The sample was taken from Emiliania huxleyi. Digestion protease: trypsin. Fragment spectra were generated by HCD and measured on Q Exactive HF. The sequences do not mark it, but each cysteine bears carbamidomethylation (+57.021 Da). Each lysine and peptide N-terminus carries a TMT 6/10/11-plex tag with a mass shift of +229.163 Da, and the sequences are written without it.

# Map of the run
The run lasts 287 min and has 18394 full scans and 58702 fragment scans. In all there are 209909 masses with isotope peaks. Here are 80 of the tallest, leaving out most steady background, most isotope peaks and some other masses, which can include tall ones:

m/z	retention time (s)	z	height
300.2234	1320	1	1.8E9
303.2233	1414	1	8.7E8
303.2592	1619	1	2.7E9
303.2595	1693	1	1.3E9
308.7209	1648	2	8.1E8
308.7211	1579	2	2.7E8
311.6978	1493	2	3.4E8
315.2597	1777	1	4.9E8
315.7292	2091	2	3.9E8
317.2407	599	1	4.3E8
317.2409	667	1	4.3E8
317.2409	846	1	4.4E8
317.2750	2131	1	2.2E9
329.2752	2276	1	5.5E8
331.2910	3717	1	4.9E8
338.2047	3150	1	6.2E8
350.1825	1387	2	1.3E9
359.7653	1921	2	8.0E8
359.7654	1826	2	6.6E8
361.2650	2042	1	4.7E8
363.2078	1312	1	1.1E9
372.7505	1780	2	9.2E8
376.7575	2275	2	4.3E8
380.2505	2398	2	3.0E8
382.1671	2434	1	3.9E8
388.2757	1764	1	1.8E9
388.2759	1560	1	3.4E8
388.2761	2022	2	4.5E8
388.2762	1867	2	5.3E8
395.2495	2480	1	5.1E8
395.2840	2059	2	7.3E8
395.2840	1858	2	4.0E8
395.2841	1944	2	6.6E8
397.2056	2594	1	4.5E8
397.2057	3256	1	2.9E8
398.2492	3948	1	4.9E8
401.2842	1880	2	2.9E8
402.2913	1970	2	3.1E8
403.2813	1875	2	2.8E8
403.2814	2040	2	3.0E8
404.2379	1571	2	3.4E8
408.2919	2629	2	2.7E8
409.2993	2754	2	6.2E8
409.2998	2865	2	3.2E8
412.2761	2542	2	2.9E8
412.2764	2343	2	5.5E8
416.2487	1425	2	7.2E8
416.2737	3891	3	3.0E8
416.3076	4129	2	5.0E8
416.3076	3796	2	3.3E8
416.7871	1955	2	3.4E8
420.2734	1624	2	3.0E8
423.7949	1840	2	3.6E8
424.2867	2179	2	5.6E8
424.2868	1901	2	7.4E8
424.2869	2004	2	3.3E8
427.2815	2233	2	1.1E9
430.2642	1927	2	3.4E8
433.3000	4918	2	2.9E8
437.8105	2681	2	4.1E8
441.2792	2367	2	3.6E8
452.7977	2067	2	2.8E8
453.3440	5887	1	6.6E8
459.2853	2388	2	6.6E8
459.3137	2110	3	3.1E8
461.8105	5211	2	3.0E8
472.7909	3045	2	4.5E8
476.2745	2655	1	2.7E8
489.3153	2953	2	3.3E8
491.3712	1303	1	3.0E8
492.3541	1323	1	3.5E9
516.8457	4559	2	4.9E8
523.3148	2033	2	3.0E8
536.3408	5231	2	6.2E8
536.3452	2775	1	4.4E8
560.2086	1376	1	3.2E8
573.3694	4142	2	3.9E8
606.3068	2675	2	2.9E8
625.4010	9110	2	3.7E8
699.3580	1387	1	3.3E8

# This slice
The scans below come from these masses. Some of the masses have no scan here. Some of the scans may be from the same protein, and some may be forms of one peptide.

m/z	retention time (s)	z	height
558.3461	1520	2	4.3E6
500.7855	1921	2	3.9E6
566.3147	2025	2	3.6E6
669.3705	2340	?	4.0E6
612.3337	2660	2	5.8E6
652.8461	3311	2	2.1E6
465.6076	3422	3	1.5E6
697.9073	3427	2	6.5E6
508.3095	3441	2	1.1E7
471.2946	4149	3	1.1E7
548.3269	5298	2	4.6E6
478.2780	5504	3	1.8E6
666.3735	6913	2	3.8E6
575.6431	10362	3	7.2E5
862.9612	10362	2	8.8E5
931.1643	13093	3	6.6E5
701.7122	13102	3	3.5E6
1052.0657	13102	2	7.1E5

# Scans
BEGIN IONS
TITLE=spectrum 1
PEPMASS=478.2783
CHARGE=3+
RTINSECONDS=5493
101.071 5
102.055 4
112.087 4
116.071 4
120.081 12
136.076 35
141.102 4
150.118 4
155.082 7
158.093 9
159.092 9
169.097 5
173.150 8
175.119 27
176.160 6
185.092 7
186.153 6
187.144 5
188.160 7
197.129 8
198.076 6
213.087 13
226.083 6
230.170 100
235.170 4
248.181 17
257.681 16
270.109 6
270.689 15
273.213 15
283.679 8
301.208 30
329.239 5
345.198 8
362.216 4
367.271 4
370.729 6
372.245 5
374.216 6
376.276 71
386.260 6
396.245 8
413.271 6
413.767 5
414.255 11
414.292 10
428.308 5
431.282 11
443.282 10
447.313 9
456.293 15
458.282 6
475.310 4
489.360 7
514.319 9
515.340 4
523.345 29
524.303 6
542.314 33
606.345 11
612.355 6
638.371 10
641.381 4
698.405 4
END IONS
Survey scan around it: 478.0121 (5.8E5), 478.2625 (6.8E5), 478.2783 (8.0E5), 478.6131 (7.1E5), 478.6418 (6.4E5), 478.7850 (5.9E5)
Likeliest peptide: no confident match

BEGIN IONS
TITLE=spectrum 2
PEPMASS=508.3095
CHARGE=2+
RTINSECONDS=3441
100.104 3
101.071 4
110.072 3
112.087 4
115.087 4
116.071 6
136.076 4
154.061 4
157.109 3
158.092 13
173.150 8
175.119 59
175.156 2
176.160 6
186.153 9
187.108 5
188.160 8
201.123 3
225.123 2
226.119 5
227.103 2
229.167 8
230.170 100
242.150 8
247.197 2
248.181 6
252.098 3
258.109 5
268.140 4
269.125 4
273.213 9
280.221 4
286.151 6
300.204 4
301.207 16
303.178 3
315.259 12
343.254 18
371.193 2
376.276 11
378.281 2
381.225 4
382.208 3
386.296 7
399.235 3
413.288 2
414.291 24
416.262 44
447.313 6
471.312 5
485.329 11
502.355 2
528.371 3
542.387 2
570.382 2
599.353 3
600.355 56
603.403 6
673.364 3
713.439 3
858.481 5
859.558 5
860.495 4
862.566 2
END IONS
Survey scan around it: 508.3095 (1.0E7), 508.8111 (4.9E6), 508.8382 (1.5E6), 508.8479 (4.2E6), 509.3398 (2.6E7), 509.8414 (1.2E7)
Likeliest peptide: LAADLQR (confidence 80%)
Source protein: Putative 3-hydroxyacyl-CoA dehydrogenase (EMIHUDRAFT_440242, R1FG06), if the peptide is right
Peaks accounted for:
101.071  Imm-Q
112.087  Imm-R-NH3
157.109  y1-H2O
158.092  y1-NH3
175.119  y1
230.170  cleaved tag
242.150  LQ internal
258.109  AAD internal
286.151  y2-NH3
303.178  y2
315.259  a1
343.254  b1
371.193  AADL internal
386.296  a2
399.235  y3-NH3
414.291  b2
416.262  y3
485.329  b3
600.355  b4
673.364  y6
713.439  b5

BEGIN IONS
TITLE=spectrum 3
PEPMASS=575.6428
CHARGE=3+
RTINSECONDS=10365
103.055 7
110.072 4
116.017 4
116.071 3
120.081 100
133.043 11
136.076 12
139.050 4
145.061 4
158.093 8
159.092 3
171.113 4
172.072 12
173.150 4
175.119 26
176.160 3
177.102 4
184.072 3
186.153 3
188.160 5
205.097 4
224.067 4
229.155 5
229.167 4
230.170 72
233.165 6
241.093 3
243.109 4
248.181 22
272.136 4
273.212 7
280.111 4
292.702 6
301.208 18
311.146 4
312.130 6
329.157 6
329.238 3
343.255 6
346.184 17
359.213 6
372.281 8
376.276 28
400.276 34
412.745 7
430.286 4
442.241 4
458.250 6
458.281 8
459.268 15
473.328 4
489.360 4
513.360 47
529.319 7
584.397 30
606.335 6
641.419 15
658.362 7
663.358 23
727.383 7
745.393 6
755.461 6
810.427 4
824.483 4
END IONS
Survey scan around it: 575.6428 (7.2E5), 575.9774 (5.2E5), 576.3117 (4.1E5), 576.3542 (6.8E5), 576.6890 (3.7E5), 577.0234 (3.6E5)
Likeliest peptide: AVLAGNCFGFIGNR (confidence 99%)
Source protein: Putative 3-hydroxyacyl-CoA dehydrogenase (EMIHUDRAFT_440242, R1FG06)
Peaks accounted for:
120.081  Imm-F
133.043  Imm-C(cam)
158.093  y1-NH3
171.113  IG internal
172.072  GN internal
175.119  y1
177.102  FG-CO internal
205.097  FG internal
230.170  cleaved tag
243.109  AGN internal
272.136  y2-NH3
273.212  a1
301.208  b1
329.157  y3-NH3
346.184  y3
372.281  a2
400.276  b2
442.241  y4-NH3
459.268  y4
513.360  b3
584.397  b4
606.335  y5
641.419  b5
663.358  y6
755.461  b6
810.427  y7

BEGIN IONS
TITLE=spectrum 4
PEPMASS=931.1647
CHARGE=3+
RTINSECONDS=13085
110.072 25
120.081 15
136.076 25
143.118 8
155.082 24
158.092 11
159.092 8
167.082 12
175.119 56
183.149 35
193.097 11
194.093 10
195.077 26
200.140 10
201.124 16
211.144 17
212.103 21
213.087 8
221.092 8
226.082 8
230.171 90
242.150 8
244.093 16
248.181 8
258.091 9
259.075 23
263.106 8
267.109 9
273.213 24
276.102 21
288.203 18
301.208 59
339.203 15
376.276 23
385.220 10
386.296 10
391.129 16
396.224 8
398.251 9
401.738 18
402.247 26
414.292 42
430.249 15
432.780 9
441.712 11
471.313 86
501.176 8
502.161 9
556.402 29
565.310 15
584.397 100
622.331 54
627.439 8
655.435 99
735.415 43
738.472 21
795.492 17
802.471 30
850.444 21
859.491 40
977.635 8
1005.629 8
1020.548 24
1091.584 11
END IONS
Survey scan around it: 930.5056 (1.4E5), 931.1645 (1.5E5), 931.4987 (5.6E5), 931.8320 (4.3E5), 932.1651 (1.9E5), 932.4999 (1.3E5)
Likeliest peptide: ALGLAM(+15.99)GPLQM(+15.99)QDLAGIDIGYNIR (confidence 99%)
Source protein: Putative 3-hydroxyacyl-CoA dehydrogenase (EMIHUDRAFT_440242, R1FG06)
Peaks accounted for:
136.076  Imm-Y
155.082  GP internal
158.092  y1-NH3
175.119  y1
183.149  PL-CO internal
193.097  GY-CO internal
211.144  PL internal
221.092  GY internal
230.171  cleaved tag
242.150  LQ internal
244.093  QD internal
273.213  a1
276.102  QM(+15.99) internal
288.203  y2
301.208  b1
339.203  PLQ internal
385.220  y3-NH3
386.296  a2
391.129  M(+15.99)QD internal
396.224  GPLQ internal
402.247  y3
414.292  b2
471.313  b3
556.402  a4
565.310  y4
584.397  b4
622.331  y5
627.439  a5
655.435  b5
735.415  y6
738.472  b6-CH4SO
795.492  b7-CH4SO
802.471  b6
850.444  y7
859.491  b7
1005.629  b9-CH4SO
1020.548  y9
1091.584  y10

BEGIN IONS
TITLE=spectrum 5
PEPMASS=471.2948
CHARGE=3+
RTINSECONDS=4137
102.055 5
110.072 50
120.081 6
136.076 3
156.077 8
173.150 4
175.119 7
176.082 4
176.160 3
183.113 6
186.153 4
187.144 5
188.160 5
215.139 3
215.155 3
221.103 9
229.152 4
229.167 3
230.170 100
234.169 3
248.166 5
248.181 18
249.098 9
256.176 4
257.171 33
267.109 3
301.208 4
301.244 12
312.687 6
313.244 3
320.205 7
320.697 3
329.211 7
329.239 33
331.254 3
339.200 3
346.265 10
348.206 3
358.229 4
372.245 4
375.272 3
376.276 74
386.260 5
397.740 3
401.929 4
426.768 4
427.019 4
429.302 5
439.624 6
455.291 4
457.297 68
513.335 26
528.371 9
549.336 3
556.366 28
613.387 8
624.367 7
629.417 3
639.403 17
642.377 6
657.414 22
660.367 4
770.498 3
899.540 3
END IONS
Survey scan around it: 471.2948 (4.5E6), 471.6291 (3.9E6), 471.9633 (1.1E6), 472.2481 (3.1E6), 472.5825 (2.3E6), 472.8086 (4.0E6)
Likeliest peptide: VQVTLEHK (confidence 99%)
Source protein: Large ribosomal subunit protein bL33c (rpl33, Q4G3E0)
Peaks accounted for:
102.055  Imm-E
110.072  Imm-H
187.144  TL-CO internal
215.139  TL internal
230.170  cleaved tag
249.098  EH-H2O internal
257.171  y2^2+
267.109  EH internal
301.244  a1
312.687  y3-H2O^2+
329.239  b1
376.276  y1
429.302  a2
457.297  b2
513.335  y2
528.371  a3
556.366  b3
624.367  y3-H2O
629.417  a4
639.403  b4-H2O
642.377  y3
657.414  b4
770.498  b5
899.540  b6

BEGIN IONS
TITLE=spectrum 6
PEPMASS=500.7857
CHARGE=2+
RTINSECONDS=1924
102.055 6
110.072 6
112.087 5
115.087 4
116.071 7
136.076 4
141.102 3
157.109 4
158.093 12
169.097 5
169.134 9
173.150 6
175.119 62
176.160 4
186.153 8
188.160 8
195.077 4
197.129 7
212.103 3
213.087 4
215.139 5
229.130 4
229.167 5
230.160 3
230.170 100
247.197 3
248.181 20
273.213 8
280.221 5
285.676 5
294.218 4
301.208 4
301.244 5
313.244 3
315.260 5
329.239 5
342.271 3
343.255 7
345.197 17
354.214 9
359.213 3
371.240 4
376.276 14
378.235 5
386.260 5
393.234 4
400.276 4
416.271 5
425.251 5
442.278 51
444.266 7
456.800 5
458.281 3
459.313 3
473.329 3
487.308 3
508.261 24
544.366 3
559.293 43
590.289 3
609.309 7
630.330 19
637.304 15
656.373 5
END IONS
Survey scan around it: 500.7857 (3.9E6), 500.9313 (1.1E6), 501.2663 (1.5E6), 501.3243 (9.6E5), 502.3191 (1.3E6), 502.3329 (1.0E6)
Likeliest peptide: DVDAPVR (confidence 95%)
Source protein: Putative 3-hydroxyacyl-CoA dehydrogenase (EMIHUDRAFT_440242, R1FG06)
Peaks accounted for:
112.087  Imm-R-NH3
157.109  y1-H2O
158.093  y1-NH3
175.119  y1
230.170  cleaved tag
345.197  b1
354.214  y3-NH3
371.240  y3
416.271  a2
425.251  y4-NH3
442.278  y4
444.266  b2
559.293  b3
630.330  b4
656.373  y6

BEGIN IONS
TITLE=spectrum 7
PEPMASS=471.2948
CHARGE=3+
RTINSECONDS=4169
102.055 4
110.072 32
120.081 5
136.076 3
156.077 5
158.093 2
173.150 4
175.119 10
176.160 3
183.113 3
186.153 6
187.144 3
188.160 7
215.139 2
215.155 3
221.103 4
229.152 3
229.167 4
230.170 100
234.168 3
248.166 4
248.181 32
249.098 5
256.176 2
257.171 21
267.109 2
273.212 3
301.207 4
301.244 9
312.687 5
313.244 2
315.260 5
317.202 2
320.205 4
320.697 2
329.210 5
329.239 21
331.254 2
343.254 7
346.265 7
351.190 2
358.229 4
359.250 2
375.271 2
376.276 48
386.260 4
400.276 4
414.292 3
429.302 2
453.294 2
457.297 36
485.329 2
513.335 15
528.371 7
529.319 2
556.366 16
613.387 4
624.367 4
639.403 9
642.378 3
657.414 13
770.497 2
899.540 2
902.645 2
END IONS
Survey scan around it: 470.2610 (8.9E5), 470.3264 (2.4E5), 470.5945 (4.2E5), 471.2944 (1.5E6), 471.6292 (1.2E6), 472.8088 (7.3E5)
Same precursor as scan 5. Recurring here: scan 5's b3, b4, b5, b6, y1, y2, y2^2+ and y3.
Likeliest peptide: VQVTLEHK (confidence 99%)
Source protein: Large ribosomal subunit protein bL33c (rpl33, Q4G3E0)
Peaks accounted for:
102.055  Imm-E
110.072  Imm-H
187.144  TL-CO internal
215.139  TL internal
230.170  cleaved tag
249.098  EH-H2O internal
257.171  y2^2+
267.109  EH internal
301.244  a1
312.687  y3-H2O^2+
329.239  b1
359.250  y1-NH3
376.276  y1
429.302  a2
457.297  b2
513.335  y2
528.371  a3
556.366  b3
624.367  y3-H2O
639.403  b4-H2O
642.378  y3
657.414  b4
770.497  b5
899.540  b6

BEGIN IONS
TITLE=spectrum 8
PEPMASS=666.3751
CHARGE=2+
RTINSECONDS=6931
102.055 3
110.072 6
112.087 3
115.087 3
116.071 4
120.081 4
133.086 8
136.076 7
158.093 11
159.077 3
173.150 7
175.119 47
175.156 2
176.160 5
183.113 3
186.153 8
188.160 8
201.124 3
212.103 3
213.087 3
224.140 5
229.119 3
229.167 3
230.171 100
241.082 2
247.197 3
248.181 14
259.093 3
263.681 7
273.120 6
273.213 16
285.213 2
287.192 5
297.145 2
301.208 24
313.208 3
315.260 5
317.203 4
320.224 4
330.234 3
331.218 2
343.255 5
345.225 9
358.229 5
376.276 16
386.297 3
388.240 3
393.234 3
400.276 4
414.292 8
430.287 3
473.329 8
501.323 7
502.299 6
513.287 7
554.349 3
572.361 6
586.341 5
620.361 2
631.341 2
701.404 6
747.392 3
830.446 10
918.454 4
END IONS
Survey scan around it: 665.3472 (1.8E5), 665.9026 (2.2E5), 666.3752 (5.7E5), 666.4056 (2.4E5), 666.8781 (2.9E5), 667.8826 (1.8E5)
Likeliest peptide: AISAEEVLDR (confidence 99%)
Source protein: Putative 3-hydroxyacyl-CoA dehydrogenase (EMIHUDRAFT_440242, R1FG06)
Peaks accounted for:
102.055  Imm-E
112.087  Imm-R-NH3
158.093  y1-NH3
175.119  y1
230.171  cleaved tag
273.120  y2-NH3
273.213  a1
301.208  b1
386.297  a2
414.292  b2
473.329  a3
501.323  b3
502.299  y4
554.349  b4-H2O
572.361  b4
631.341  y5
701.404  b5
830.446  b6
918.454  y8

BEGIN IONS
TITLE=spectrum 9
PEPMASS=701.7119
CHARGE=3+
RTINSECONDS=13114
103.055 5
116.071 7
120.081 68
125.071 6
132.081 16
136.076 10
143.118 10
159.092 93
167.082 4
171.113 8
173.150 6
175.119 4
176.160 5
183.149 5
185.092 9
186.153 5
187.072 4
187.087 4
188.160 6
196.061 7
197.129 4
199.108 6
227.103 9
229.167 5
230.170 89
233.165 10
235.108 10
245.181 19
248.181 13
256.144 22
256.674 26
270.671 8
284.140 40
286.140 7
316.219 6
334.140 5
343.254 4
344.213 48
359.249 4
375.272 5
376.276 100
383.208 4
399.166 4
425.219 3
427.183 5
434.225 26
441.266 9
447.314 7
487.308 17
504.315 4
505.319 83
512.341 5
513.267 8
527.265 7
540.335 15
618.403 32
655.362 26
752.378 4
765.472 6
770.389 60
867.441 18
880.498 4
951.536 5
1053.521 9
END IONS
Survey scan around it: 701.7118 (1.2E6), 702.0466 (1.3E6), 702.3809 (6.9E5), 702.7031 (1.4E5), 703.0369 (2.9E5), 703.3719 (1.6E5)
Likeliest peptide: NPVDDPWVADFIEK (confidence 99%)
Source protein: Putative 3-hydroxyacyl-CoA dehydrogenase (EMIHUDRAFT_440242, R1FG06)
Peaks accounted for:
120.081  Imm-F
143.118  VA-CO internal
159.092  Imm-W
171.113  VA internal
187.072  AD internal
197.129  PV internal
230.170  cleaved tag
256.144  PW-CO internal
284.140  PW internal
286.140  VAD internal
316.219  a1
334.140  ADF internal
344.213  b1
359.249  y1-NH3
376.276  y1
383.208  PWV internal
399.166  DPW internal
427.183  PVDD internal
441.266  b2
487.308  y2-H2O
505.319  y2
512.341  a3
540.335  b3
618.403  y3
655.362  b4
752.378  b5-H2O
765.472  y4
770.389  b5
867.441  b6
880.498  y5
951.536  y6
1053.521  b7

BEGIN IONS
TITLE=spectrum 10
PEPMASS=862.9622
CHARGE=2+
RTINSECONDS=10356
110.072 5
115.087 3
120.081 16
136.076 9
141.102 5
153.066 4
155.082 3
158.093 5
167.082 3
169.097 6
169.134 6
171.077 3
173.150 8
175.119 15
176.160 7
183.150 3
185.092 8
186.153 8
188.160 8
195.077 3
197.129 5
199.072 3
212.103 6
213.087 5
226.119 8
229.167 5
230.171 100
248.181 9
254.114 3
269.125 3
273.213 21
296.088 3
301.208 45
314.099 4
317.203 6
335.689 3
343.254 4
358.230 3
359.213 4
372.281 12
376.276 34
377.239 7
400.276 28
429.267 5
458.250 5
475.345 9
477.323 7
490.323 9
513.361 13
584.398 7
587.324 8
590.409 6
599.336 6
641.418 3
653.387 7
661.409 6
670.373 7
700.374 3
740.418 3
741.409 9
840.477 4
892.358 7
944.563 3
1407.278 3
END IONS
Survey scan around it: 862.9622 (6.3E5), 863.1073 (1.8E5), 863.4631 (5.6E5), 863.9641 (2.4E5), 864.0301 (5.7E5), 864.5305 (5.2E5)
The same neutral mass as scan 3, in a different charge state and at about the same time. The peaks in common include scan 3's b1, b2, b3, b4, b5 and y1.
Likeliest peptide: AVLAGNCFGFIGNR (confidence 90%)
Source protein: Putative 3-hydroxyacyl-CoA dehydrogenase (EMIHUDRAFT_440242, R1FG06)
Peaks accounted for:
120.081  Imm-F
158.093  y1-NH3
175.119  y1
230.171  cleaved tag
273.213  a1
301.208  b1
372.281  a2
400.276  b2
513.361  b3
584.398  b4
641.418  b5

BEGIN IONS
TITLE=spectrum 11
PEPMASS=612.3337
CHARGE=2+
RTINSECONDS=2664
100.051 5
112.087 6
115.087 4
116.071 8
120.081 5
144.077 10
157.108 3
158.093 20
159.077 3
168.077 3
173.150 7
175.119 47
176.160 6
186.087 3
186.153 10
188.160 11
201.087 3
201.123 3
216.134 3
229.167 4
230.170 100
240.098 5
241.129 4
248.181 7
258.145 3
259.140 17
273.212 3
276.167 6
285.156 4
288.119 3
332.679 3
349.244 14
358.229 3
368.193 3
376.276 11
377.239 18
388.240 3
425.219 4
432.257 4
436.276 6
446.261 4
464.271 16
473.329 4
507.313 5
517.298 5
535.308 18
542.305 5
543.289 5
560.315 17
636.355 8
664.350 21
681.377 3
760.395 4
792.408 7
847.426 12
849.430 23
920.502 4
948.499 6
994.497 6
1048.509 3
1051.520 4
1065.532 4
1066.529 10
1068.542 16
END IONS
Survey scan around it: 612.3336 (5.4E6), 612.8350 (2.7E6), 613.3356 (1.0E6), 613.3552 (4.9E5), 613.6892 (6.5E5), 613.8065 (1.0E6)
Likeliest peptide: FSAEQGVTR (confidence 99%)
Source protein: Putative 3-hydroxyacyl-CoA dehydrogenase (EMIHUDRAFT_440242, R1FG06)
Peaks accounted for:
112.087  Imm-R-NH3
120.081  Imm-F
157.108  y1-H2O
158.093  y1-NH3
159.077  SA internal
175.119  y1
186.087  QG internal
201.087  AE internal
201.123  VT internal
230.170  cleaved tag
258.145  GVT internal
259.140  y2-NH3
276.167  y2
285.156  QGV internal
288.119  SAE internal
349.244  a1
377.239  b1
432.257  y4
436.276  a2
446.261  b2-H2O
464.271  b2
507.313  a3
517.298  b3-H2O
535.308  b3
542.305  y5-H2O
543.289  y5-NH3
560.315  y5
636.355  a4
664.350  b4
760.395  y7
792.408  b5
847.426  y8
849.430  b6
920.502  a7
948.499  b7

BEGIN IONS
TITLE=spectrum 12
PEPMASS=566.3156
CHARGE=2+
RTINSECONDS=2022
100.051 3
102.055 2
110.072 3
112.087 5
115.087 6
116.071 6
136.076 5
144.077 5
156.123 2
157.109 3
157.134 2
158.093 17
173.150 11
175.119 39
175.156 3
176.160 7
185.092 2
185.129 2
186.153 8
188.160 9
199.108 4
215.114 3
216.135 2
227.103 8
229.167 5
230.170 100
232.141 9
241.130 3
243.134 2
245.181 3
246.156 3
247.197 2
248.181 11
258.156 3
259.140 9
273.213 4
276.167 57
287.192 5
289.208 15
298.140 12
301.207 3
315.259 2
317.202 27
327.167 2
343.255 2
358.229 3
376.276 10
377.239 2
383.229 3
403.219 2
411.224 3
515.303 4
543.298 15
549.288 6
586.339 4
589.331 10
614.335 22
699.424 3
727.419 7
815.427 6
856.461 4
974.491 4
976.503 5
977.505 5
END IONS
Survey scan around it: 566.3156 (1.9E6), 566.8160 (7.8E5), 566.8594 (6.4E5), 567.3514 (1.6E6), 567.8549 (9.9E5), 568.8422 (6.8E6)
Likeliest peptide: SPEALETR (confidence 99%)
Source protein: Putative 3-hydroxyacyl-CoA dehydrogenase (EMIHUDRAFT_440242, R1FG06)
Peaks accounted for:
102.055  Imm-E
112.087  Imm-R-NH3
157.109  y1-H2O
157.134  AL-CO internal
158.093  y1-NH3
175.119  y1
185.129  AL internal
199.108  PE-CO internal
227.103  PE internal
230.170  cleaved tag
243.134  LE internal
258.156  y2-H2O
259.140  y2-NH3
276.167  y2
289.208  a1
298.140  PEA internal
317.202  b1
411.224  PEAL internal
515.303  a3
543.298  b3
586.339  a4
589.331  y5
614.335  b4
699.424  a5
727.419  b5
815.427  y7
856.461  b6

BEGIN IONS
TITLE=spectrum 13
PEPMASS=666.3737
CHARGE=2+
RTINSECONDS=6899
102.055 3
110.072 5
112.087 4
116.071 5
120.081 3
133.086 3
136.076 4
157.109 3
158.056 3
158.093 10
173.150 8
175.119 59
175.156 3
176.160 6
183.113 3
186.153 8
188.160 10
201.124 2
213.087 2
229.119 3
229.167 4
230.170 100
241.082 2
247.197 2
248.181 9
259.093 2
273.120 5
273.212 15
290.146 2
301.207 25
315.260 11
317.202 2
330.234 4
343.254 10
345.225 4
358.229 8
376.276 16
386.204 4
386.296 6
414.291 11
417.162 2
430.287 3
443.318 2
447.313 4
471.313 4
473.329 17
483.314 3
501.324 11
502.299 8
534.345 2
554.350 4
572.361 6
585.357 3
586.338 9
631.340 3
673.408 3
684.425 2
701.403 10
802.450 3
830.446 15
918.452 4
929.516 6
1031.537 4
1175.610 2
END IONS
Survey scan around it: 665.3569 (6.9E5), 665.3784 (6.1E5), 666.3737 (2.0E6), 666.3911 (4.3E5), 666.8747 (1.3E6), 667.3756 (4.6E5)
Same precursor as scan 8. Recurring here: that scan's b3, b4, b5, b6, y1, y4, y5 and y8.
Likeliest peptide: AISAEEVLDR (confidence 99%)
Source protein: Putative 3-hydroxyacyl-CoA dehydrogenase (EMIHUDRAFT_440242, R1FG06)
Peaks accounted for:
102.055  Imm-E
112.087  Imm-R-NH3
157.109  y1-H2O
158.093  y1-NH3
175.119  y1
183.113  IS-H2O internal
201.124  IS internal
229.119  EV internal
230.170  cleaved tag
241.082  EE-H2O internal
259.093  EE internal
273.120  y2-NH3
273.212  a1
290.146  y2
301.207  b1
386.204  y3-NH3
386.296  a2
414.291  b2
417.162  SAEE internal
473.329  a3
483.314  b3-H2O
501.324  b3
502.299  y4
554.350  b4-H2O
572.361  b4
631.340  y5
673.408  a5
701.403  b5
802.450  a6
830.446  b6
918.452  y8
929.516  b7
1031.537  y9

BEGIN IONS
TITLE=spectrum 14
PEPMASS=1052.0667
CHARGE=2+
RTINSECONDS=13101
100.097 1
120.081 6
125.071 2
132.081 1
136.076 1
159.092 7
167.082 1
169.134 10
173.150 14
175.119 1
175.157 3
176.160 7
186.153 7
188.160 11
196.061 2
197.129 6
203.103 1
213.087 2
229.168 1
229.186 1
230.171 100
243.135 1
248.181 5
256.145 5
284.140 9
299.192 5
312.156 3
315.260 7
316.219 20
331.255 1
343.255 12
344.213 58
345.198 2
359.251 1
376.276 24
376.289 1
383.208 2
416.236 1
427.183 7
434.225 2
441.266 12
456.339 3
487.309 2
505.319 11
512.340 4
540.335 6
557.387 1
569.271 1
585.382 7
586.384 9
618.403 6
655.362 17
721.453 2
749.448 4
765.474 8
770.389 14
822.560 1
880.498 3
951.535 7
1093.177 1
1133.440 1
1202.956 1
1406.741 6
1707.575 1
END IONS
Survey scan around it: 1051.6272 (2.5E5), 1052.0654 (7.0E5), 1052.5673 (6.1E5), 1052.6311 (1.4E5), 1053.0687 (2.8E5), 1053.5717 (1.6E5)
The same neutral mass as scan 9, at another charge and at about the same time. Shared peaks include that scan's b4, b5, y1, y2, y3, y4, y5 and y6.
Likeliest peptide: NPVDDPWVADFIEK (confidence 99%)
Source protein: Putative 3-hydroxyacyl-CoA dehydrogenase (EMIHUDRAFT_440242, R1FG06)
Peaks accounted for:
120.081  Imm-F
159.092  Imm-W
169.134  PV-CO internal
197.129  PV internal
213.087  DP internal
230.171  cleaved tag
243.135  IE internal
256.145  PW-CO internal
284.140  PW internal
312.156  PVD internal
316.219  a1
344.213  b1
359.251  y1-NH3
376.276  y1
383.208  PWV internal
427.183  PVDD internal
441.266  b2
487.309  y2-H2O
505.319  y2
512.340  a3
540.335  b3
569.271  PWVAD internal
618.403  y3
655.362  b4
765.474  y4
770.389  b5
880.498  y5
951.535  y6

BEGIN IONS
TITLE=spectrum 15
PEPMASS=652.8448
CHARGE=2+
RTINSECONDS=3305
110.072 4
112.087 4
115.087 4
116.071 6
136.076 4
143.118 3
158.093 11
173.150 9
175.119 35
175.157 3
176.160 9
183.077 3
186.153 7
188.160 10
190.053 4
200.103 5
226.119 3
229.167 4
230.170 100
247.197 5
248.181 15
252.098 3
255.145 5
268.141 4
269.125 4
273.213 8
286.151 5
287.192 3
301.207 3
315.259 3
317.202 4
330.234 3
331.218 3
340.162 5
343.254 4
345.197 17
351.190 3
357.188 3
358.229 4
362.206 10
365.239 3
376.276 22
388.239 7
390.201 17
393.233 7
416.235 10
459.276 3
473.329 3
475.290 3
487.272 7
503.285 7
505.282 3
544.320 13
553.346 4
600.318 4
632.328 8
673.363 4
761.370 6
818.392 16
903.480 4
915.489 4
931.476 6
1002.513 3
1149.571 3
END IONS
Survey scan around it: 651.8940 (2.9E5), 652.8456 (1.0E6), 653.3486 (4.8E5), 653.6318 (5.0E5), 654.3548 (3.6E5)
Likeliest peptide: CLEEGIAQR (confidence 99%)
Source protein: Putative 3-hydroxyacyl-CoA dehydrogenase (EMIHUDRAFT_440242, R1FG06)
Peaks accounted for:
112.087  Imm-R-NH3
158.093  y1-NH3
175.119  y1
230.170  cleaved tag
286.151  y2-NH3
357.188  y3-NH3
362.206  a1
390.201  b1
475.290  a2
503.285  b2
544.320  y5
632.328  b3
673.363  y6
761.370  b4
818.392  b5
903.480  a6
915.489  y8
931.476  b6
1002.513  b7

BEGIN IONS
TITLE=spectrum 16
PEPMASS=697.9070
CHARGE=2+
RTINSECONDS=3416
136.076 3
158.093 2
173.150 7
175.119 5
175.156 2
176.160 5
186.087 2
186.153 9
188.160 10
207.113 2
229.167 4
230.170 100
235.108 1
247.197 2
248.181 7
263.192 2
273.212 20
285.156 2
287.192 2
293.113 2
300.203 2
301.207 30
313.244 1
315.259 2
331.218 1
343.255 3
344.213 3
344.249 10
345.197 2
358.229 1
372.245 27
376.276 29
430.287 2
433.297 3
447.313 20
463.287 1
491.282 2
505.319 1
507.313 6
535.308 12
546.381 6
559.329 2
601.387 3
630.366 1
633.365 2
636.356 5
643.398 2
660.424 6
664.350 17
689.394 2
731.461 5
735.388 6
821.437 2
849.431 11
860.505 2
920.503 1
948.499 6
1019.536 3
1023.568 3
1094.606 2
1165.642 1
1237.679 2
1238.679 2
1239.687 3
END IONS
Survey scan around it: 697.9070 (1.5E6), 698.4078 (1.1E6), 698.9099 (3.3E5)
Likeliest peptide: AAYEANVAK (confidence 99%)
Source protein: Putative 3-hydroxyacyl-CoA dehydrogenase (EMIHUDRAFT_440242, R1FG06)
Peaks accounted for:
136.076  Imm-Y
158.093  AN-CO internal
186.087  AN internal
207.113  AY-CO internal
230.170  cleaved tag
235.108  AY internal
273.212  a1
285.156  ANV internal
293.113  YE internal
301.207  b1
344.249  a2
372.245  b2
376.276  y1
430.287  y2-NH3
447.313  y2
507.313  a3
535.308  b3
546.381  y3
636.356  a4
643.398  y4-NH3
660.424  y4
664.350  b4
689.394  parent-NH3^2+
731.461  y5
735.388  b5
821.437  a6
849.431  b6
860.505  y6
920.503  a7
948.499  b7
1019.536  b8
1023.568  y7
1094.606  y8

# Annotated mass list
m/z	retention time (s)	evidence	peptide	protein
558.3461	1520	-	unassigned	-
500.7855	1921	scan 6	DVDAPVR	Putative 3-hydroxyacyl-CoA dehydrogenase (R1FG06)
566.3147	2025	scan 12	SPEALETR	Putative 3-hydroxyacyl-CoA dehydrogenase (R1FG06)
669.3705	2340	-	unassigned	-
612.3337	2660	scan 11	FSAEQGVTR	Putative 3-hydroxyacyl-CoA dehydrogenase (R1FG06)
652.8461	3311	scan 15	CLEEGIAQR	Putative 3-hydroxyacyl-CoA dehydrogenase (R1FG06)
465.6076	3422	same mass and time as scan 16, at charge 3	AAYEANVAK	Putative 3-hydroxyacyl-CoA dehydrogenase (R1FG06)
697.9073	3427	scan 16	AAYEANVAK	Putative 3-hydroxyacyl-CoA dehydrogenase (R1FG06)
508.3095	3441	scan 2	LAADLQR (uncertain)	Putative 3-hydroxyacyl-CoA dehydrogenase (R1FG06), if the peptide is right
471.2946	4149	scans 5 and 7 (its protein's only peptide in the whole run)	VQVTLEHK	rpl33 (rests on one peptide)
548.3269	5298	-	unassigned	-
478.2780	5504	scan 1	unassigned	-
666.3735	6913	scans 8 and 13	AISAEEVLDR	Putative 3-hydroxyacyl-CoA dehydrogenase (R1FG06)
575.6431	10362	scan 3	AVLAGNCFGFIGNR	Putative 3-hydroxyacyl-CoA dehydrogenase (R1FG06)
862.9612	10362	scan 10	AVLAGNCFGFIGNR	Putative 3-hydroxyacyl-CoA dehydrogenase (R1FG06)
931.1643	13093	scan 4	ALGLAM(+15.99)GPLQM(+15.99)QDLAGIDIGYNIR	Putative 3-hydroxyacyl-CoA dehydrogenase (R1FG06)
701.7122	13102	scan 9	NPVDDPWVADFIEK	Putative 3-hydroxyacyl-CoA dehydrogenase (R1FG06)
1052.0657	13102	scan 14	NPVDDPWVADFIEK	Putative 3-hydroxyacyl-CoA dehydrogenase (R1FG06)

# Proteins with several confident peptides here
- Scans 3, 4, 6, 8, 9, 10, 11, 12, 13, 14, 15 and 16: 9 peptides of Putative 3-hydroxyacyl-CoA dehydrogenase (EMIHUDRAFT_440242, R1FG06). These scans cover residues 327-334, 340-348, 472-485, 506-536, 578-600, 602-611 and 623-631 of its 711 residues. Scan 2 may belong here too.